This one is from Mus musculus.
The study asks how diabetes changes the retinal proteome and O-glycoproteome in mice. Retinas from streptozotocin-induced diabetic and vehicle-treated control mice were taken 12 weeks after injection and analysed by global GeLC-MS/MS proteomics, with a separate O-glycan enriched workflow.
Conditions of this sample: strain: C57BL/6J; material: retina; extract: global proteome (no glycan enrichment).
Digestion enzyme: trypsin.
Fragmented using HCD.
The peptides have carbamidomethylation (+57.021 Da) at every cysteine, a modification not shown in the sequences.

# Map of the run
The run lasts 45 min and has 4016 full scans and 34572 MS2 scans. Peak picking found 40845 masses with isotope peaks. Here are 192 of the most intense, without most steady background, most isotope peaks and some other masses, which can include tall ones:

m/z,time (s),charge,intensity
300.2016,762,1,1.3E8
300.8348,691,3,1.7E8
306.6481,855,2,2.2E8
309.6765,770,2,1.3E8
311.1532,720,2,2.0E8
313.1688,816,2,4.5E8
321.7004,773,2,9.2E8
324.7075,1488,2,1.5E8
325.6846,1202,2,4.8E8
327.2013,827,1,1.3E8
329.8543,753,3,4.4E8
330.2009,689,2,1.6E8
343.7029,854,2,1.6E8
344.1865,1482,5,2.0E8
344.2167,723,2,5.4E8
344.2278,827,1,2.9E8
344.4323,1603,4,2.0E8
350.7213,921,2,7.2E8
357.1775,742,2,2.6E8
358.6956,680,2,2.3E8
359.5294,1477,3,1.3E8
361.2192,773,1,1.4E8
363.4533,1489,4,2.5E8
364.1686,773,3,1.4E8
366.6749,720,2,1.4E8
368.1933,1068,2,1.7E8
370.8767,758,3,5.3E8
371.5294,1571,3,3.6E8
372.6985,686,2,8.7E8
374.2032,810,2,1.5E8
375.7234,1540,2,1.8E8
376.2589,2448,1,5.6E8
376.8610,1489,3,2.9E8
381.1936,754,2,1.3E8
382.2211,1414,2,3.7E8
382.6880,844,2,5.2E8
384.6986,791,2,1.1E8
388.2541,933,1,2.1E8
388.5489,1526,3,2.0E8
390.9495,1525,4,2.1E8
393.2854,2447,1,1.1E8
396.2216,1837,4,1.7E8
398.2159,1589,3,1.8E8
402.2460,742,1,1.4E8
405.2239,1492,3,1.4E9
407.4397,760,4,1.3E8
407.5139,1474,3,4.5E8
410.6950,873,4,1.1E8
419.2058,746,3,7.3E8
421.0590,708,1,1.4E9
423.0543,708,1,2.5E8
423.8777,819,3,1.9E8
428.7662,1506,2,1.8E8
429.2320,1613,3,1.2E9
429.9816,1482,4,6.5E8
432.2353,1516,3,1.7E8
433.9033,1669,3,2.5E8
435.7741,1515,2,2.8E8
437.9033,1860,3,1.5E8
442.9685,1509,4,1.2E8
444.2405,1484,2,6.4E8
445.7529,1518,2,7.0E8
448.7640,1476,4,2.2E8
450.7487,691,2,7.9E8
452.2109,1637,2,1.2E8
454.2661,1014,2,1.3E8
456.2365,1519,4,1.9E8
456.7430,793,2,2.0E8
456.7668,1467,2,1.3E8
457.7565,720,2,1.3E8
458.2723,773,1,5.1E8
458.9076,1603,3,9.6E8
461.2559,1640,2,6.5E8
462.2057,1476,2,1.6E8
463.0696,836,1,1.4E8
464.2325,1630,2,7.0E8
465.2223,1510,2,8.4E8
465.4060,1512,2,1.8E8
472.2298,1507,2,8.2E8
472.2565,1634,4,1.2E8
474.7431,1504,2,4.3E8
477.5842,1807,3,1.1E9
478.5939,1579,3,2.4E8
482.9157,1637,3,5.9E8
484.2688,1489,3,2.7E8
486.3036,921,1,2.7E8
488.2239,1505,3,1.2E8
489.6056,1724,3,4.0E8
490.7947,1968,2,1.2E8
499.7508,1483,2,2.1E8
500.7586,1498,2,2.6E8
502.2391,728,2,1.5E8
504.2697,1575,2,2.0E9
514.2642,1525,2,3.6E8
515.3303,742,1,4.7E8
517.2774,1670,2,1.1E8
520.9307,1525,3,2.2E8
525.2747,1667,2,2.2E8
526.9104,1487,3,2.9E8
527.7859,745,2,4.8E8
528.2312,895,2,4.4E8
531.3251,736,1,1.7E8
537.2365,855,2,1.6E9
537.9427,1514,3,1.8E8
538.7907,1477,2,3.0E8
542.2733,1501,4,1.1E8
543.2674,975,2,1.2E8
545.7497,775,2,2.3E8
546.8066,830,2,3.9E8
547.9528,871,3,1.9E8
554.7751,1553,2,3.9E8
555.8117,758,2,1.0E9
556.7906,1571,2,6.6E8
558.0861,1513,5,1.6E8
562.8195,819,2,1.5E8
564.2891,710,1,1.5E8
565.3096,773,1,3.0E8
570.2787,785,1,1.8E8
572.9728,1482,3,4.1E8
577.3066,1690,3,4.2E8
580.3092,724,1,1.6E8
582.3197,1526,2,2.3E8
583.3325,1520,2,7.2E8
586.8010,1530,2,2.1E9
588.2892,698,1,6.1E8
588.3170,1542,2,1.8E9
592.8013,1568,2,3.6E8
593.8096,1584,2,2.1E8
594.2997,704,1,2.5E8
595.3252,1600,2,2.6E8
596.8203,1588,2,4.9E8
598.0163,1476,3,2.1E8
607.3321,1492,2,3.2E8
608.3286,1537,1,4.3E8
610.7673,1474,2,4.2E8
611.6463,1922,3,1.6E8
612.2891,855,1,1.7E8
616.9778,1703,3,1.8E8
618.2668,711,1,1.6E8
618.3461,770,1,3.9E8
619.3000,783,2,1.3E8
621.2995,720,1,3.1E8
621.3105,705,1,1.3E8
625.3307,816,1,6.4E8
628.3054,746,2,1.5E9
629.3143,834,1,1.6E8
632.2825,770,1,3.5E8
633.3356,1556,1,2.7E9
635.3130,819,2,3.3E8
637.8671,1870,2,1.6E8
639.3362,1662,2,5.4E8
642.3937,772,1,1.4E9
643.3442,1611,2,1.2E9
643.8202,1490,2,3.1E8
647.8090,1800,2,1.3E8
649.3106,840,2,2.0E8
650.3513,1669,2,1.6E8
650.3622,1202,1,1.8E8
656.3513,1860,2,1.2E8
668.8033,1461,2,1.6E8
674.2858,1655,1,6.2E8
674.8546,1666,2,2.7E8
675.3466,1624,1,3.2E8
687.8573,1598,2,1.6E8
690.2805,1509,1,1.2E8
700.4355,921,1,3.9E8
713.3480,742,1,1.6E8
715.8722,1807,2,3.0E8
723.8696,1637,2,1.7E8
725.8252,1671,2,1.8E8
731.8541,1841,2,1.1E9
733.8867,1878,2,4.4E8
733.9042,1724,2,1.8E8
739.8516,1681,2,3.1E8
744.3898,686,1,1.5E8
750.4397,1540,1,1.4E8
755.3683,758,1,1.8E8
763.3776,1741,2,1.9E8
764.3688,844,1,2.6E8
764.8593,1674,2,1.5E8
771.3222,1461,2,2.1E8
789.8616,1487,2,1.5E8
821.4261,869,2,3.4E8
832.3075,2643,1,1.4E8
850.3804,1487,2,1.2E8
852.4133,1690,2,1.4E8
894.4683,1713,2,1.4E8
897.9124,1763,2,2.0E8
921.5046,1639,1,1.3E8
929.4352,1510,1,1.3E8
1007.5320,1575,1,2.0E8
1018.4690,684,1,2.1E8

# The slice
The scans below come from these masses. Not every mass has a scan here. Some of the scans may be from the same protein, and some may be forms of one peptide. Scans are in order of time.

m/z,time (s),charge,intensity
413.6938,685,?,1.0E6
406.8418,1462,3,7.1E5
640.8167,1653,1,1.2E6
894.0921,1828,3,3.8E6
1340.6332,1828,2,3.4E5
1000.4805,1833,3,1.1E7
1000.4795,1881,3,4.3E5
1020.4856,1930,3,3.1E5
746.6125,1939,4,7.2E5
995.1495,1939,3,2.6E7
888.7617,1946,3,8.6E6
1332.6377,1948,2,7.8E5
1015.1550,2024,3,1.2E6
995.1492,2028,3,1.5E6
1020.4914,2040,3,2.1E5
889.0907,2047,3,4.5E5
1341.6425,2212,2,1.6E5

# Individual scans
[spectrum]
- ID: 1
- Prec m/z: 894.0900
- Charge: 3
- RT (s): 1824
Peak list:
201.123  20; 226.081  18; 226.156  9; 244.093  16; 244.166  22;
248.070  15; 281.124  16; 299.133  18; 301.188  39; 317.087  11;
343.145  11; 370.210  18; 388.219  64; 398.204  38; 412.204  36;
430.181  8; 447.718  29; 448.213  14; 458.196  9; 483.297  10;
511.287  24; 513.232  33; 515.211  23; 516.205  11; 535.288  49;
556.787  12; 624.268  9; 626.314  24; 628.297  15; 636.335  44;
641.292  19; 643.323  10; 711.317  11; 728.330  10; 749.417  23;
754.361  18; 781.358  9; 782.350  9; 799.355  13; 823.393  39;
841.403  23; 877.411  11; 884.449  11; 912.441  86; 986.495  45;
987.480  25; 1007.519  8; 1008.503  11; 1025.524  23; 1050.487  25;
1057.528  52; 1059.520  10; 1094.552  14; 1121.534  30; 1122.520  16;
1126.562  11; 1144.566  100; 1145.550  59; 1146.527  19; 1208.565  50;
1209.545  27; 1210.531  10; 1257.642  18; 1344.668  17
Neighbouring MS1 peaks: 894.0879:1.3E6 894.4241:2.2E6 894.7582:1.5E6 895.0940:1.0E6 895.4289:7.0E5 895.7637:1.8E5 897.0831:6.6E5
Explained peaks:
y2: 244.166
y3: 301.188
y4: 388.219
y5: 535.288
y6: 636.335
y7: 749.417
y10: 1050.487
y11: 1121.534
y12: 1208.565
b5: 511.287
b6: 626.314
b8: 841.403
b9: 912.441
b10: 1025.524
y2-H2O: 226.156
y4-H2O: 370.210
y10-CH4SO: 986.495
y11-CH4SO: 1057.528
y12-CH4SO: 1144.566
y13-CH4SO: 1257.642
b8-H2O: 823.393
b10-H2O: 1007.519
b10-NH3: 1008.503
b11-H2O: 1094.552
a9: 884.449
internal LS: 201.123
internal AD[-18.0106]G: 226.081
internal DQ: 244.093
internal SC: 248.070
internal PSN-H2O: 281.124
internal PSN: 299.133
internal PSNV: 398.204
internal PSNVD: 513.232
internal PSNVDQ: 641.292
Best hit: LPSNVDQSALSCSLSAD[-18.0106]GM[+15.9949]LTFSGPK (85%); something else (15%)
Protein: Alpha-crystallin A chain (Cryaa, P24622)

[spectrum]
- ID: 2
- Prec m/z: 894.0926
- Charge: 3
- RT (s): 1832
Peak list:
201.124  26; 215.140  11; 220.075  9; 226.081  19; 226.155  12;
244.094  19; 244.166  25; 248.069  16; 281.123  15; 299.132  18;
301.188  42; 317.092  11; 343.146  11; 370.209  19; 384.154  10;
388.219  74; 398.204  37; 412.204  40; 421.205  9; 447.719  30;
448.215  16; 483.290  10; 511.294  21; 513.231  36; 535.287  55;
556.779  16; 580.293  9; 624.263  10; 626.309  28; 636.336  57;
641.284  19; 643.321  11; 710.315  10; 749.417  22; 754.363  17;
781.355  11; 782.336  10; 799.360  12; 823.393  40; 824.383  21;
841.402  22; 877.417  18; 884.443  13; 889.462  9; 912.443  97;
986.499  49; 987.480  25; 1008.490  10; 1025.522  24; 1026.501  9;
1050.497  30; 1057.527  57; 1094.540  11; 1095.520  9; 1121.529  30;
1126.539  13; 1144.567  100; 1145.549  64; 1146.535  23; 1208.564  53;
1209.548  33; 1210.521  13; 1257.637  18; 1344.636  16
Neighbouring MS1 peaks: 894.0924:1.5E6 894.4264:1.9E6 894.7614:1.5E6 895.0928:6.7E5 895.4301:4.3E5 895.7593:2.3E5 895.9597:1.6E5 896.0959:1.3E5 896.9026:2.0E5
Same precursor as scan 1 and at about the same time. Shared peaks include that scan's y3, y4, y5, y6, y7, y10, y11 and y12.
Explained peaks:
y2: 244.166
y3: 301.188
y4: 388.219
y5: 535.287
y6: 636.336
y7: 749.417
y10: 1050.497
y11: 1121.529
y12: 1208.564
b5: 511.294
b6: 626.309
b7: 754.363
b8: 841.402
b9: 912.443
b10: 1025.522
y2-H2O: 226.155
y4-H2O: 370.209
y10-CH4SO: 986.499
y11-CH4SO: 1057.527
y12-CH4SO: 1144.567
b8-H2O: 823.393
b8-NH3: 824.383
b10-NH3: 1008.490
b11-H2O: 1094.540
b11-NH3: 1095.520
a5: 483.290
a9: 884.443
internal LS: 201.124
internal LT: 215.140
internal SC-CO: 220.075
internal AD[-18.0106]G: 226.081
internal DQ: 244.094
internal SC: 248.069
internal PSN-H2O: 281.123
internal PSN: 299.132
internal PSNV: 398.204
internal PSNVD: 513.231
internal PSNVDQ: 641.284
Best hit: LPSNVDQSALSCSLSAD[-18.0106]GM[+15.9949]LTFSGPK (85%); something else (15%)
Protein: Alpha-crystallin A chain (Cryaa, P24622)

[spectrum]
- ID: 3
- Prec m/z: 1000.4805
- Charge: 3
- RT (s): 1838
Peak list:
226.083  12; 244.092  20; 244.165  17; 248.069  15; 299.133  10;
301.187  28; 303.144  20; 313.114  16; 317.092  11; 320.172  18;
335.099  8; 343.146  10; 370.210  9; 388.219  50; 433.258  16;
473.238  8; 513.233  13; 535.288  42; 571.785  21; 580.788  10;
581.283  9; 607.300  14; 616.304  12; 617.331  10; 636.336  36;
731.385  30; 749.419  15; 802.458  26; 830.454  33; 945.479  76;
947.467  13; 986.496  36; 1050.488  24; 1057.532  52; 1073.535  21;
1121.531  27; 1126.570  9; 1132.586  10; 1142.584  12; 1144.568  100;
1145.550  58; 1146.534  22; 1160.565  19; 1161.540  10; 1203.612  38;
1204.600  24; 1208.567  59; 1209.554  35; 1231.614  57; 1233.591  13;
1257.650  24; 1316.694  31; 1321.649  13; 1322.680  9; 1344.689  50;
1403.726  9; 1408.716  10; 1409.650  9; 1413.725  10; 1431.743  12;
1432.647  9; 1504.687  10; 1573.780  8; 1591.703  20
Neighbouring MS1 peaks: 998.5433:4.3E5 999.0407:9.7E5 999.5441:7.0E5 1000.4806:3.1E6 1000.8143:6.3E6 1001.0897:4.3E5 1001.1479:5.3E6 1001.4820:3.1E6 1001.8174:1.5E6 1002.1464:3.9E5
Relative to scan 2, the neutral mass is about 319.16 Da heavier. Shared peaks include scan 2's y3, y4, y5, y6, y7, y10, y11 and y12. Shifted by that mass: scan 2's b5 to 830.454 (b7 here), b6 to 945.479 (b8 here), b7 to 1073.535 (b9 here), b8 to 1160.565 (b10 here), b9 to 1231.614 (b11 here).
Explained peaks:
y2: 244.165
y3: 301.187
y4: 388.219
y5: 535.288
y6: 636.336
y7: 749.419
y10: 1050.488
y11: 1121.531
y12: 1208.567
y13: 1321.649
b2: 320.172
b3: 433.258
b6: 731.385
b7: 830.454
b8: 945.479
b8++: 473.238
b9: 1073.535
b10: 1160.565
b10++: 580.788
b11: 1231.614
b11++: 616.304
b12: 1344.689
y4-H2O: 370.210
y10-CH4SO: 986.496
y11-CH4SO: 1057.532
y12-CH4SO: 1144.568
y13-CH4SO: 1257.650
b2-NH3: 303.144
b10-H2O++: 571.785
b11-H2O++: 607.300
b13-H2O: 1413.725
a7: 802.458
a11: 1203.612
a12: 1316.694
internal AD[-18.0106]G: 226.083
internal DQ: 244.092
internal SC: 248.069
internal PSN: 299.133
internal SAD[-18.0106]G: 313.114
internal PSNVD: 513.233
Best hit: YRLPSNVDQSALSCSLSAD[-18.0106]GM[+15.9949]LTFSGPK (85%); something else (15%)
Protein: Alpha-crystallin A chain (Cryaa, P24622)

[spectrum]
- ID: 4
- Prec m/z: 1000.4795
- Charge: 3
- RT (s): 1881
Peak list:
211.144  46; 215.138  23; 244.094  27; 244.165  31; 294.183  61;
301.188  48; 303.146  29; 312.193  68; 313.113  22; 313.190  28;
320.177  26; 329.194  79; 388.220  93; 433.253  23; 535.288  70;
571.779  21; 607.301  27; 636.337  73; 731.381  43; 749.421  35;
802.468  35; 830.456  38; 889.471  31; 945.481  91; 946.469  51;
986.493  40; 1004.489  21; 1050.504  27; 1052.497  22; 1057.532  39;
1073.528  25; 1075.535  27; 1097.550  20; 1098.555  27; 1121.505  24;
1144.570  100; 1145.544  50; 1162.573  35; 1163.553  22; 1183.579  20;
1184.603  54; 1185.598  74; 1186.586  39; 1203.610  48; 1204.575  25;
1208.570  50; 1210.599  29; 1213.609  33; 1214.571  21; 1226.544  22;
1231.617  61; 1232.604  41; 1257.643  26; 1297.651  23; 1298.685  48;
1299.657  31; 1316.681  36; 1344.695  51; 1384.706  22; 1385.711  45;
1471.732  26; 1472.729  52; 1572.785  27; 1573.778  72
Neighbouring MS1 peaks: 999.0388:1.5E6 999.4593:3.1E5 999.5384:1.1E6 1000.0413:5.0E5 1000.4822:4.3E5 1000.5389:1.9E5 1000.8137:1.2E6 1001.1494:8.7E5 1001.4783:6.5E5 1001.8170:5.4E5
Explained peaks: none
Best hit: no reliable match

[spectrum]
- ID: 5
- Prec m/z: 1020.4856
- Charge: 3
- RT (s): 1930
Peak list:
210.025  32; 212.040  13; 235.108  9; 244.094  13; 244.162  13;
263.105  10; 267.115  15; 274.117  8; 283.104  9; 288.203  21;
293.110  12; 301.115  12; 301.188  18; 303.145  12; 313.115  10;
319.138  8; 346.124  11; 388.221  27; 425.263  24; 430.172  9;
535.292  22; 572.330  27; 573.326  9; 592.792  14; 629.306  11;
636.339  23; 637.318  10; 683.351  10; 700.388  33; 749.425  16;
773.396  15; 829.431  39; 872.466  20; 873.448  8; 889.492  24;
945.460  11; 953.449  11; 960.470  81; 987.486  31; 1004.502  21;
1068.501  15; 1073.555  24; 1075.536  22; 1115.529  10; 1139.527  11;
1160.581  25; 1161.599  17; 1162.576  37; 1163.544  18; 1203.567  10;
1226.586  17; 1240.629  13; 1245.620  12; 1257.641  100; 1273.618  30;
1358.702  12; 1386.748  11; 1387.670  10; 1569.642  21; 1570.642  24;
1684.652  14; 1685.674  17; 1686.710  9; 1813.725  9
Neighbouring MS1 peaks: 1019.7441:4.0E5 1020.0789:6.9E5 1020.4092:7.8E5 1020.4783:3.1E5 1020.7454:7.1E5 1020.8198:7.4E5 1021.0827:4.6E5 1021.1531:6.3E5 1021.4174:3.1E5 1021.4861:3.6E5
Relative to scan 3, the neutral mass is about 60.02 Da heavier. The peaks in common include that scan's y2, y3, y4, y5, y6 and y7.
Explained peaks:
y2: 244.162
y3: 301.188
y4: 388.221
y5: 535.292
y6: 636.339
y7: 749.425
y10: 1068.501
y11: 1139.527
y12: 1226.586
b4: 572.330
b6: 773.396
b7: 872.466
b8: 987.486
b9: 1115.529
b11: 1273.618
b11++: 637.318
y10-CH4SO: 1004.502
y12-CH4SO: 1162.576
b10-H2O++: 592.792
b22-H2O++: 1203.567
a11: 1245.620
internal ADG: 244.094
Best hit: [+42.0106]-YRLPSNVDQSALSCSLSADGM[+15.9949]LTFSGPK (65%); something else (35%)
Protein: Alpha-crystallin A chain (Cryaa, P24622), if the peptide is right

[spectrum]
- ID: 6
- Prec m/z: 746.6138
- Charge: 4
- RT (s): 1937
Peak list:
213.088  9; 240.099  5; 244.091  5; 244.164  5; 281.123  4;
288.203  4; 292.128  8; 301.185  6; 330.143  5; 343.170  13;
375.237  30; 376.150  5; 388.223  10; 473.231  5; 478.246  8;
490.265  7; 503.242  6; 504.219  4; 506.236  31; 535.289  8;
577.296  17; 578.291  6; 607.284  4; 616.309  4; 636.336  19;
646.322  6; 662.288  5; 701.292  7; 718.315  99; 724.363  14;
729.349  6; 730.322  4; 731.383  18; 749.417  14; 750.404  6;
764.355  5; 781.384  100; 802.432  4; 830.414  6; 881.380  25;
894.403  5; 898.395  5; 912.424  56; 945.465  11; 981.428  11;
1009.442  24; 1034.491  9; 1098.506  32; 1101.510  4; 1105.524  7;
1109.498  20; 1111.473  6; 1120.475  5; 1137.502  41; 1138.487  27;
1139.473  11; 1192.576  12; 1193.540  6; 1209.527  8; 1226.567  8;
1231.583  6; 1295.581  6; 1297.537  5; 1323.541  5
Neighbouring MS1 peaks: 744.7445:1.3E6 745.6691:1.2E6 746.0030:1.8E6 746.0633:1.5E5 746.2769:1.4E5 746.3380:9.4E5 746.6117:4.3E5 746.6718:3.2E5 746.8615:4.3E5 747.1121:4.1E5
Explained peaks:
y2: 244.164
y3: 301.185
y4: 388.223
y5: 535.289
y6: 636.336
y7: 749.417
y10: 1034.491
y11: 1105.524
y12: 1192.576
y18++: 912.424
b6: 731.383
b8: 945.465
b11: 1231.583
b11++: 616.309
b21-NH3++: 1109.498
internal FSG: 292.128
Best hit: YRLPSNVDQSALSCSLSAD[-18.0106]GMLTFSGPK (35%); something else (65%)
Protein: Alpha-crystallin A chain (Cryaa, P24622), if the peptide is right

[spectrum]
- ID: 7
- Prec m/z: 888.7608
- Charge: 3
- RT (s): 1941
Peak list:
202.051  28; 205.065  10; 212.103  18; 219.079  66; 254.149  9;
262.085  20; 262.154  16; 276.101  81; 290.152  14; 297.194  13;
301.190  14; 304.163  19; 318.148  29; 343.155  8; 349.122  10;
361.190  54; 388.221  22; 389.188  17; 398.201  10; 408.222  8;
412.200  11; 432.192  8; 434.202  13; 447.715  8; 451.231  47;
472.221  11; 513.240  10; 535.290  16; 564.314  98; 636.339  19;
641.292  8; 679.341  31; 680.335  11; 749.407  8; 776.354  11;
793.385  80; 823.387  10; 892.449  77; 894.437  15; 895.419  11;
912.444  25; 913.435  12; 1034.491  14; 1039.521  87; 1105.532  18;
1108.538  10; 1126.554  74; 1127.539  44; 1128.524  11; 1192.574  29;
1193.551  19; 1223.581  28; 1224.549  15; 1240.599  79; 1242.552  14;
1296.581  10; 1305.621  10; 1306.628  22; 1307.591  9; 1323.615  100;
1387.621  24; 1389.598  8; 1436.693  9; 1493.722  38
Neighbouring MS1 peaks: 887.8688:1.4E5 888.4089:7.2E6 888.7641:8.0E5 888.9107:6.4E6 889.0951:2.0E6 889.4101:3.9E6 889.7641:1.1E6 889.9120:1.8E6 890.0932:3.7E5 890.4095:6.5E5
Explained peaks:
y3: 301.190
y4: 388.221
y5: 535.290
y6: 636.339
y10: 1034.491
y11: 1105.532
y12: 1192.574
b9: 912.444
b8-H2O: 823.387
b9-H2O: 894.437
b9-NH3: 895.419
Best hit: LPSNVDQSALSCSLSAD[-18.0106]GMLTFSGPK (35%); something else (65%)
Protein: Alpha-crystallin A chain (Cryaa, P24622), if the peptide is right

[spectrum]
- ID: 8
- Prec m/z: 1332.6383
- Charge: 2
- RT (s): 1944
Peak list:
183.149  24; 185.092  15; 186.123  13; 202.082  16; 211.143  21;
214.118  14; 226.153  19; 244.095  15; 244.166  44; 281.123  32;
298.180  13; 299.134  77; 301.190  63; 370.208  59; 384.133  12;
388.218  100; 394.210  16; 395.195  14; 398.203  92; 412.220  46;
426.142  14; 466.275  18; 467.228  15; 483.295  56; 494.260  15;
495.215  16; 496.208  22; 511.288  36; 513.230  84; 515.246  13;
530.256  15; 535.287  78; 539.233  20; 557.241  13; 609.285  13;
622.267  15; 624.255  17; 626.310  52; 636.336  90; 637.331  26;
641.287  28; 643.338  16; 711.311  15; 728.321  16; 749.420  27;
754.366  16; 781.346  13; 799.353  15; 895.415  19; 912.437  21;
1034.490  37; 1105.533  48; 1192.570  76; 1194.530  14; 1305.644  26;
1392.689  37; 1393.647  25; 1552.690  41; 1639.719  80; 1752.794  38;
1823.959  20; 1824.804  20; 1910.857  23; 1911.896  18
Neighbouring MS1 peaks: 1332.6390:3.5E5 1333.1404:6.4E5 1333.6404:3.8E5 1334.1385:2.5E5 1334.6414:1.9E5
Compared with scan 1, this peptide measures about 15.99 Da lighter. Shared peaks include that scan's b6, b9, y2, y3, y4, y5, y6 and y7. Shifted by that mass: that scan's y10 to 1034.490, y11 to 1105.533, y12 to 1192.570.
Explained peaks:
y2: 244.166
y3: 301.190
y4: 388.218
y5: 535.287
y6: 636.336
y7: 749.420
y10: 1034.490
y11: 1105.533
y12: 1192.570
y13: 1305.644
y14: 1392.689
y15: 1552.690
y16: 1639.719
b2: 211.143
b3: 298.180
b4: 412.220
b5: 511.288
b6: 626.310
b7: 754.366
b9: 912.437
y2-H2O: 226.153
y4-H2O: 370.208
b4-H2O: 394.210
b4-NH3: 395.195
b5-NH3: 494.260
b6-NH3: 609.285
b9-NH3: 895.415
a2: 183.149
a5: 483.295
internal PS: 185.092
internal NV-CO: 186.123
internal SN: 202.082
internal NV: 214.118
internal DQ: 244.095
internal PSN-H2O: 281.123
internal PSN: 299.134
internal PSNV: 398.203
internal PSNVD: 513.230
internal PSNVDQ: 641.287
Best hit: LPSNVDQSALSCSLSAD[-18.0106]GMLTFSGPK (85%); something else (15%)
Protein: Alpha-crystallin A chain (Cryaa, P24622)

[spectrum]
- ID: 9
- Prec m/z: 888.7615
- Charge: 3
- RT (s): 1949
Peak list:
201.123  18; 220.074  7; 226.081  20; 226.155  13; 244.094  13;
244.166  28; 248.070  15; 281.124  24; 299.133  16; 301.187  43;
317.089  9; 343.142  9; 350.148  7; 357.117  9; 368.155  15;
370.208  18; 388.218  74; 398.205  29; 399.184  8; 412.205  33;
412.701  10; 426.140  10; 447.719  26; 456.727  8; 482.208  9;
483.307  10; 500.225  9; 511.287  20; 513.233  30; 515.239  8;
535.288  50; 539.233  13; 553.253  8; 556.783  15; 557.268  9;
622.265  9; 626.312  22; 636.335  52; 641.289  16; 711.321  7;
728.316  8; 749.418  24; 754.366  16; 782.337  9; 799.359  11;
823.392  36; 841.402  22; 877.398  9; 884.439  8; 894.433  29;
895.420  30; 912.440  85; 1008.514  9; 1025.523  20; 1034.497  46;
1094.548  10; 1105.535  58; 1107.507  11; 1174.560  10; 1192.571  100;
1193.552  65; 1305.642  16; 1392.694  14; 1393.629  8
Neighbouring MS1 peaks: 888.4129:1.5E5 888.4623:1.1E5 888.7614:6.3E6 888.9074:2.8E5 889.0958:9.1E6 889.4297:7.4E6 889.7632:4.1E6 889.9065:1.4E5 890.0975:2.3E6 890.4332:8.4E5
Same neutral mass as scan 8, in a different charge state and at about the same time. Recurring here: scan 8's y5, y6, y7, y10, y11, y12, y13 and y14.
Explained peaks:
y2: 244.166
y3: 301.187
y4: 388.218
y5: 535.288
y6: 636.335
y7: 749.418
y10: 1034.497
y11: 1105.535
y12: 1192.571
y13: 1305.642
y14: 1392.694
b5: 511.287
b6: 626.312
b7: 754.366
b8: 841.402
b9: 912.440
b10: 1025.523
y2-H2O: 226.155
y4-H2O: 370.208
y12-H2O: 1174.560
b8-H2O: 823.392
b9-H2O: 894.433
b9-NH3: 895.420
b11-H2O: 1094.548
internal LS: 201.123
internal SC-CO: 220.074
internal AD[-18.0106]G: 226.081
internal DQ: 244.094
internal SC: 248.070
internal PSN-H2O: 281.124
internal PSN: 299.133
internal PSNV: 398.205
internal PSNVD: 513.233
internal PSNVDQ: 641.289
Best hit: LPSNVDQSALSCSLSAD[-18.0106]GMLTFSGPK (85%); something else (15%)
Protein: Alpha-crystallin A chain (Cryaa, P24622)

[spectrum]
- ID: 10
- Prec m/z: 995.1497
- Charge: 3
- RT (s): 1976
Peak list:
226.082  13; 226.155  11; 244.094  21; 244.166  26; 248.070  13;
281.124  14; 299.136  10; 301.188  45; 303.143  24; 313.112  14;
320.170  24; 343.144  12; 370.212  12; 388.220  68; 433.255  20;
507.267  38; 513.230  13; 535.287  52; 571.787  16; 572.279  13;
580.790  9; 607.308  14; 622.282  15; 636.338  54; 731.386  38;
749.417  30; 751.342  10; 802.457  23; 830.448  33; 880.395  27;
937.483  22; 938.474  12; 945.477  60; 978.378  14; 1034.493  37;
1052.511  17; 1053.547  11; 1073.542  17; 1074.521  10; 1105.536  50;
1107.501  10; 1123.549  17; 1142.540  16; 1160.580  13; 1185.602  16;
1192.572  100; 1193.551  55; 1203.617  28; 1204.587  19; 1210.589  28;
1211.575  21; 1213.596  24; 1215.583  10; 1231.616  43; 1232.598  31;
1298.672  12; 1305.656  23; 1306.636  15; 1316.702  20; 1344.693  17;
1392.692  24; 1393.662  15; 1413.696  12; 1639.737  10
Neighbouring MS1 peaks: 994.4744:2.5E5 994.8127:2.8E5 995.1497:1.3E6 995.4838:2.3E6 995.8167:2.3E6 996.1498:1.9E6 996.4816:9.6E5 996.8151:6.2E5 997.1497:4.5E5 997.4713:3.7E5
Compared with scan 3, the neutral mass is about 15.99 Da lighter. The peaks in common include that scan's b11, b12, y2, y3, y4, y5, y6 and y7. Moved by the same mass: that scan's y10 to 1034.493, y11 to 1105.536, y12 to 1192.572, y13 to 1305.656.
Explained peaks:
y2: 244.166
y3: 301.188
y4: 388.220
y5: 535.287
y6: 636.338
y7: 749.417
y9: 937.483
y10: 1034.493
y11: 1105.536
y12: 1192.572
y13: 1305.656
y14: 1392.692
y16: 1639.737
b2: 320.170
b3: 433.255
b6: 731.386
b7: 830.448
b8: 945.477
b9: 1073.542
b10: 1160.580
b10++: 580.790
b11: 1231.616
b12: 1344.693
b20++: 1052.511
y2-H2O: 226.155
y4-H2O: 370.212
b2-NH3: 303.143
b10-H2O: 1142.540
b10-H2O++: 571.787
b10-NH3++: 572.279
b11-H2O: 1213.596
b11-H2O++: 607.308
b13-H2O: 1413.696
a7: 802.457
a11: 1203.617
a12: 1316.702
internal AD[-18.0106]G: 226.082
internal DQ: 244.094
internal SC: 248.070
internal PSN-H2O: 281.124
internal PSN: 299.136
internal SAD[-18.0106]G: 313.112
internal PSNVD: 513.230
Best hit: YRLPSNVDQSALSCSLSAD[-18.0106]GMLTFSGPK (65%); YRLPSNVDQSALSCSLS[-18.0106]ADGMLTFSGPK (20%)
Localization is not certain.
Protein: Alpha-crystallin A chain (Cryaa, P24622)

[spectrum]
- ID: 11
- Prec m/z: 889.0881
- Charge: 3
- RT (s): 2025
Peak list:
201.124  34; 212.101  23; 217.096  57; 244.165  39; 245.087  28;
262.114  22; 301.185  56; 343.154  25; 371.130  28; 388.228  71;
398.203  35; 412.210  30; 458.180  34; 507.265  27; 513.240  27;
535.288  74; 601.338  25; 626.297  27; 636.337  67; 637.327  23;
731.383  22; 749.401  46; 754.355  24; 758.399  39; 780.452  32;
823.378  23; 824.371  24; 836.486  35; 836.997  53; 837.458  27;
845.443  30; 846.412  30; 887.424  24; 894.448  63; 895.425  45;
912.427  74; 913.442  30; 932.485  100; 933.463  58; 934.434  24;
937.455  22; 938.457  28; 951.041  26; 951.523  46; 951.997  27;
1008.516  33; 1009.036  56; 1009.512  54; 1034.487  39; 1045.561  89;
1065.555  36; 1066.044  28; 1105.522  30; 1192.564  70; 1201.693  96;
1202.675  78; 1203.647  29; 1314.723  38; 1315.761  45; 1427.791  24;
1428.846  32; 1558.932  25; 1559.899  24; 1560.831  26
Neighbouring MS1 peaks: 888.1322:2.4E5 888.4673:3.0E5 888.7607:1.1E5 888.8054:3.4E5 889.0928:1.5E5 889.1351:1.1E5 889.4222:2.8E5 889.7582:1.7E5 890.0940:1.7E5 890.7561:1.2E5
Explained peaks:
y2: 244.165
y3: 301.185
y5: 535.288
y6: 636.337
b8: 824.371
b9: 895.425
b10: 1008.516
y10-H2O: 1034.487
y11-H2O: 1105.522
y12-H2O: 1192.564
y18-H2O++: 912.427
Best hit: LPSN[-17.0265]VDQSALSCSLSADGMLTFSGPK (20%); LPSNVDQ[-17.0265]SALSCSLSADGMLTFSGPK (15%); something else (65%)
Localization is not certain.
Protein: Alpha-crystallin A chain (Cryaa, P24622), if the peptide is right

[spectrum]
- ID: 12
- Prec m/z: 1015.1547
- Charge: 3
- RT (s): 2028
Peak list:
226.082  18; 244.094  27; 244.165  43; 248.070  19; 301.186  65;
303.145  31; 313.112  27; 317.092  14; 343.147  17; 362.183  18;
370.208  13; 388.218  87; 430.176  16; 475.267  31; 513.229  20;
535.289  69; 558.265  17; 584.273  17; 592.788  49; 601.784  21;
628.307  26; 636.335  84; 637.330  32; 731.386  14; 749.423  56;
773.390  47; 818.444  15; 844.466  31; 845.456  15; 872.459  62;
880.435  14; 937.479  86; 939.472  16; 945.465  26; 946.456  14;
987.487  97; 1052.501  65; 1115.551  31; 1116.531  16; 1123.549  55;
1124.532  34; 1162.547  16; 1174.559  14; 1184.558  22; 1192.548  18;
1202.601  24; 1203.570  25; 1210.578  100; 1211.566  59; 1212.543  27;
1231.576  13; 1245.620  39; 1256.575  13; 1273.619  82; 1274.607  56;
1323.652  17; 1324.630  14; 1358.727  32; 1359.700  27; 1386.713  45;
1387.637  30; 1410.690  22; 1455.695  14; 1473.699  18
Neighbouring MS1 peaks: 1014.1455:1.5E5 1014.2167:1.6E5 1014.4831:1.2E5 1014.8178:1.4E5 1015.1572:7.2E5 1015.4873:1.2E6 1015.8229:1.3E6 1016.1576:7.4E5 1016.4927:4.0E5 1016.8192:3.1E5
Relative to scan 3, the neutral mass is about 44.02 Da heavier. Shared peaks include scan 3's y2, y3, y4, y5, y6 and y7.
Explained peaks:
y2: 244.165
y3: 301.186
y4: 388.218
y5: 535.289
y6: 636.335
y7: 749.423
y9: 937.479
y10: 1052.501
y11: 1123.549
y12: 1210.578
y13: 1323.652
y14: 1410.690
b2: 362.183
b3: 475.267
b6: 773.390
b7: 872.459
b8: 987.487
b9: 1115.551
b10: 1202.601
b10++: 601.784
b11: 1273.619
b12: 1386.713
y4-H2O: 370.208
y12-H2O: 1192.548
b10-H2O: 1184.558
b10-H2O++: 592.788
b11-NH3: 1256.575
b11-H2O++: 628.307
b13-H2O: 1455.695
a7: 844.466
a11: 1245.620
internal DQ: 244.094
internal SC: 248.070
internal PSNVD: 513.229
Best hit: [+42.0106]-YRLPSNVDQSALSCSLSADGMLTFSGPK (80%); something else (20%)
Protein: Alpha-crystallin A chain (Cryaa, P24622), if the peptide is right

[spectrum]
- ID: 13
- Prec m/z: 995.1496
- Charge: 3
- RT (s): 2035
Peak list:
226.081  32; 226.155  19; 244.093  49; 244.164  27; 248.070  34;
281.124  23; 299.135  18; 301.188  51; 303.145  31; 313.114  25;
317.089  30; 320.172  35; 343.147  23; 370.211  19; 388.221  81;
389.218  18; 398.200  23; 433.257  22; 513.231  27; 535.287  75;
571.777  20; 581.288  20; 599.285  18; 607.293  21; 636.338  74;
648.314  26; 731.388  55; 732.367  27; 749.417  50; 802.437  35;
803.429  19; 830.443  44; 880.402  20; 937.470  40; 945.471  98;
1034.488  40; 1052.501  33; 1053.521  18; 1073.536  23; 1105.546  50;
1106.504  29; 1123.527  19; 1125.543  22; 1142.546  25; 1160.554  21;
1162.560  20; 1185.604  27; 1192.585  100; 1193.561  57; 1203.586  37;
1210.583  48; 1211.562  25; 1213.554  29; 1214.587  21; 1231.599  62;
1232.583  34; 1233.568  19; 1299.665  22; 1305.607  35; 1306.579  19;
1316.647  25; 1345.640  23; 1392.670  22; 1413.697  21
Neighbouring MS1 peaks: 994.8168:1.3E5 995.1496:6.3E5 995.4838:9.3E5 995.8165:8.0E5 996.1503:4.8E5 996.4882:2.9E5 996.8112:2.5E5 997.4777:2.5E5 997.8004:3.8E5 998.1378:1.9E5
Explained peaks: none
Best hit: none found

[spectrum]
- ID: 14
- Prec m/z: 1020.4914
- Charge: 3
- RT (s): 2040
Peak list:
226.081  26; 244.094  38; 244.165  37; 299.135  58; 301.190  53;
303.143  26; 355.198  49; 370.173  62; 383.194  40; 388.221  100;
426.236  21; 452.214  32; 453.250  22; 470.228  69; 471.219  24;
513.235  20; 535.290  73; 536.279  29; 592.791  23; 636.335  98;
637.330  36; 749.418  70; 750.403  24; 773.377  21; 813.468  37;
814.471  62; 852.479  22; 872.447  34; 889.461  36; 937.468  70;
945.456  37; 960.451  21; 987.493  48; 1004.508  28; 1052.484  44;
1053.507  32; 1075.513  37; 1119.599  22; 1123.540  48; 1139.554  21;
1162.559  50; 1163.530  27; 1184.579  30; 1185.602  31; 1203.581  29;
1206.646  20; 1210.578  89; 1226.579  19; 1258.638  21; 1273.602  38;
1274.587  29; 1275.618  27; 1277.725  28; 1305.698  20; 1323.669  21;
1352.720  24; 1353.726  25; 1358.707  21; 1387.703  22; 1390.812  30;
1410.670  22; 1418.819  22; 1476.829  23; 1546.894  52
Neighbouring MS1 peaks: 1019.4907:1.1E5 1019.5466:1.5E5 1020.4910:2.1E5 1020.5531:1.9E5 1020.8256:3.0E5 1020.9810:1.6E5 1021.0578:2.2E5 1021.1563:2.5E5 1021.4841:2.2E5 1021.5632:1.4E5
Explained peaks:
y2: 244.165
y3: 301.190
y4: 388.221
y5: 535.290
y6: 636.335
y7: 749.418
y11: 1139.554
y12: 1226.579
b7: 872.447
b8: 987.493
b11: 1273.602
y10-CH4SO: 1004.508
b10-H2O: 1184.579
b10-H2O++: 592.791
internal ADG: 244.094
internal PSN: 299.135
internal PSNVD: 513.235
Best hit: [+42.0106]-YRLPSNVDQSALSCSLSADGM[+15.9949]LTFSGPK (25%); something else (75%)
Protein: Alpha-crystallin A chain (Cryaa, P24622), if the peptide is right

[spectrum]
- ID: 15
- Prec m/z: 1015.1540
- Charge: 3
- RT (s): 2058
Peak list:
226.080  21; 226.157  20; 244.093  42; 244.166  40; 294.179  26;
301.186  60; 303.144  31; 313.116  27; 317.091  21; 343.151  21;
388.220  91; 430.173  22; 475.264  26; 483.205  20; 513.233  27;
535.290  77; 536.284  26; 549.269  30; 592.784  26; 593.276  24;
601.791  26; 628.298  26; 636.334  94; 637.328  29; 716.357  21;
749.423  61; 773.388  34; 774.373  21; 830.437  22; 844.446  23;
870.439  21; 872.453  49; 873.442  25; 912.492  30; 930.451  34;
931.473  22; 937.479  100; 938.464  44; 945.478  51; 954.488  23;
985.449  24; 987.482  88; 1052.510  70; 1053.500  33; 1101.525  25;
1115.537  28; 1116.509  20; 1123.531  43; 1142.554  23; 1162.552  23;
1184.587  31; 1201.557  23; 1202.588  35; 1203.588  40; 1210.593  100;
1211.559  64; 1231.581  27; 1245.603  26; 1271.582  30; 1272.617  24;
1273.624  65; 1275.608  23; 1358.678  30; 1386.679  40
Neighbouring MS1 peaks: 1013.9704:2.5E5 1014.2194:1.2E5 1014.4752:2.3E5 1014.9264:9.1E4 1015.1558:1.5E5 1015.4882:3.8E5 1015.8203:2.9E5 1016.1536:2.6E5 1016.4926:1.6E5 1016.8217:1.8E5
Relative to scan 3, the neutral mass is about 44.02 Da heavier. Shared peaks include scan 3's y2, y3, y4, y5, y6 and y7.
Explained peaks:
y2: 244.166
y3: 301.186
y4: 388.220
y5: 535.290
y6: 636.334
y7: 749.423
y9: 937.479
y10: 1052.510
y11: 1123.531
y12: 1210.593
b3: 475.264
b6: 773.388
b7: 872.453
b8: 987.482
b9: 1115.537
b10: 1202.588
b10++: 601.791
b11: 1273.624
b12: 1386.679
y2-H2O: 226.157
b9-H2O++: 549.269
b10-H2O: 1184.587
b10-H2O++: 592.784
b10-NH3++: 593.276
b11-H2O++: 628.298
internal DQ: 244.093
b10 13C: 1203.588
Best hit: [+42.0106]-YRLPSNVDQSALSCSLSADGMLTFSGPK (65%); something else (35%)
Protein: Alpha-crystallin A chain (Cryaa, P24622), if the peptide is right

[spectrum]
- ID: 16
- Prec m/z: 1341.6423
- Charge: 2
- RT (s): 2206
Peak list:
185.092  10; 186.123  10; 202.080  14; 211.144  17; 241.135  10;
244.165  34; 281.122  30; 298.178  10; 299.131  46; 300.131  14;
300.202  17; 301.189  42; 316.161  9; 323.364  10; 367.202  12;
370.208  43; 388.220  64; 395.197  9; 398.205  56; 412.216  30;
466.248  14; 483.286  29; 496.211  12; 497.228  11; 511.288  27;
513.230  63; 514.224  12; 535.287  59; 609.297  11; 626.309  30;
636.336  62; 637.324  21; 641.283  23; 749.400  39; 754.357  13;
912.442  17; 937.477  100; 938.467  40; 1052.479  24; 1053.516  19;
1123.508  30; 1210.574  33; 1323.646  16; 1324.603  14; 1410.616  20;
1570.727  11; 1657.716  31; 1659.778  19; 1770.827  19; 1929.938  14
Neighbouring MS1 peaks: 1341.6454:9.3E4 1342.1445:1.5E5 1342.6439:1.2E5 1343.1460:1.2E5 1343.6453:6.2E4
Compared with scan 9, this peptide measures about 18.01 Da heavier. The peaks in common include scan 9's b5, b6, b9, y2, y3, y4, y5 and y6. Shifted by that mass: scan 9's y12 to 1210.574, y13 to 1323.646.
Explained peaks:
y2: 244.165
y3: 301.189
y4: 388.220
y5: 535.287
y6: 636.336
y9: 937.477
y12: 1210.574
y13: 1323.646
y15: 1570.727
y17: 1770.827
b2: 211.144
b3: 298.178
b4: 412.216
b5: 511.288
b6: 626.309
b9: 912.442
y4-H2O: 370.208
b4-NH3: 395.197
b6-NH3: 609.297
internal PS: 185.092
internal SN: 202.080
internal PSNV: 398.205
internal PSNVD: 513.230
Best hit: LPSNVDQSALSCSLSADGMLTFSGPK (99%)
Protein: Alpha-crystallin A chain (Cryaa, P24622)

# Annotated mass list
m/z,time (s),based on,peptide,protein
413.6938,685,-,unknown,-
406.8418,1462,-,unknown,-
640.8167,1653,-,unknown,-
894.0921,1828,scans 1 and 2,LPSNVDQSALSCSLSAD[-18.0106]GM[+15.9949]LTFSGPK,Cryaa
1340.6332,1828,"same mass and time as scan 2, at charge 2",LPSNVDQSALSCSLSAD[-18.0106]GM[+15.9949]LTFSGPK,Cryaa
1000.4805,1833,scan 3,YRLPSNVDQSALSCSLSAD[-18.0106]GM[+15.9949]LTFSGPK,Cryaa
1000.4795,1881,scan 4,unknown,-
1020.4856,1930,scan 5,[+42.0106]-YRLPSNVDQSALSCSLSADGM[+15.9949]LTFSGPK (uncertain),"Cryaa, if the peptide is right"
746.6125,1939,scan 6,YRLPSNVDQSALSCSLSAD[-18.0106]GMLTFSGPK (only a guess),"Cryaa, if the peptide is right"
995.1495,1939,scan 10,YRLPSNVDQSALSCSLSAD[-18.0106]GMLTFSGPK (site uncertain),Cryaa
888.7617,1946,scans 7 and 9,LPSNVDQSALSCSLSAD[-18.0106]GMLTFSGPK,Cryaa
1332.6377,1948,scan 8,LPSNVDQSALSCSLSAD[-18.0106]GMLTFSGPK,Cryaa
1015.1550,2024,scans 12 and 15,[+42.0106]-YRLPSNVDQSALSCSLSADGMLTFSGPK (uncertain),"Cryaa, if the peptide is right"
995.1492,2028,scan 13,unknown,-
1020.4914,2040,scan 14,[+42.0106]-YRLPSNVDQSALSCSLSADGM[+15.9949]LTFSGPK (only a guess),"Cryaa, if the peptide is right"
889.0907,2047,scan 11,LPSN[-17.0265]VDQSALSCSLSADGMLTFSGPK (only a guess),"Cryaa, if the peptide is right"
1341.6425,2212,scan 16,LPSNVDQSALSCSLSADGMLTFSGPK,Cryaa

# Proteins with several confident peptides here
- Scans 1, 2, 3, 8, 9, 10 and 16: 2 peptides of Alpha-crystallin A chain (Cryaa, P24622). These scans cover residues 141-168 of its 196 residues. Scans 5, 6, 7, 11, 12, 14 and 15 may belong here too.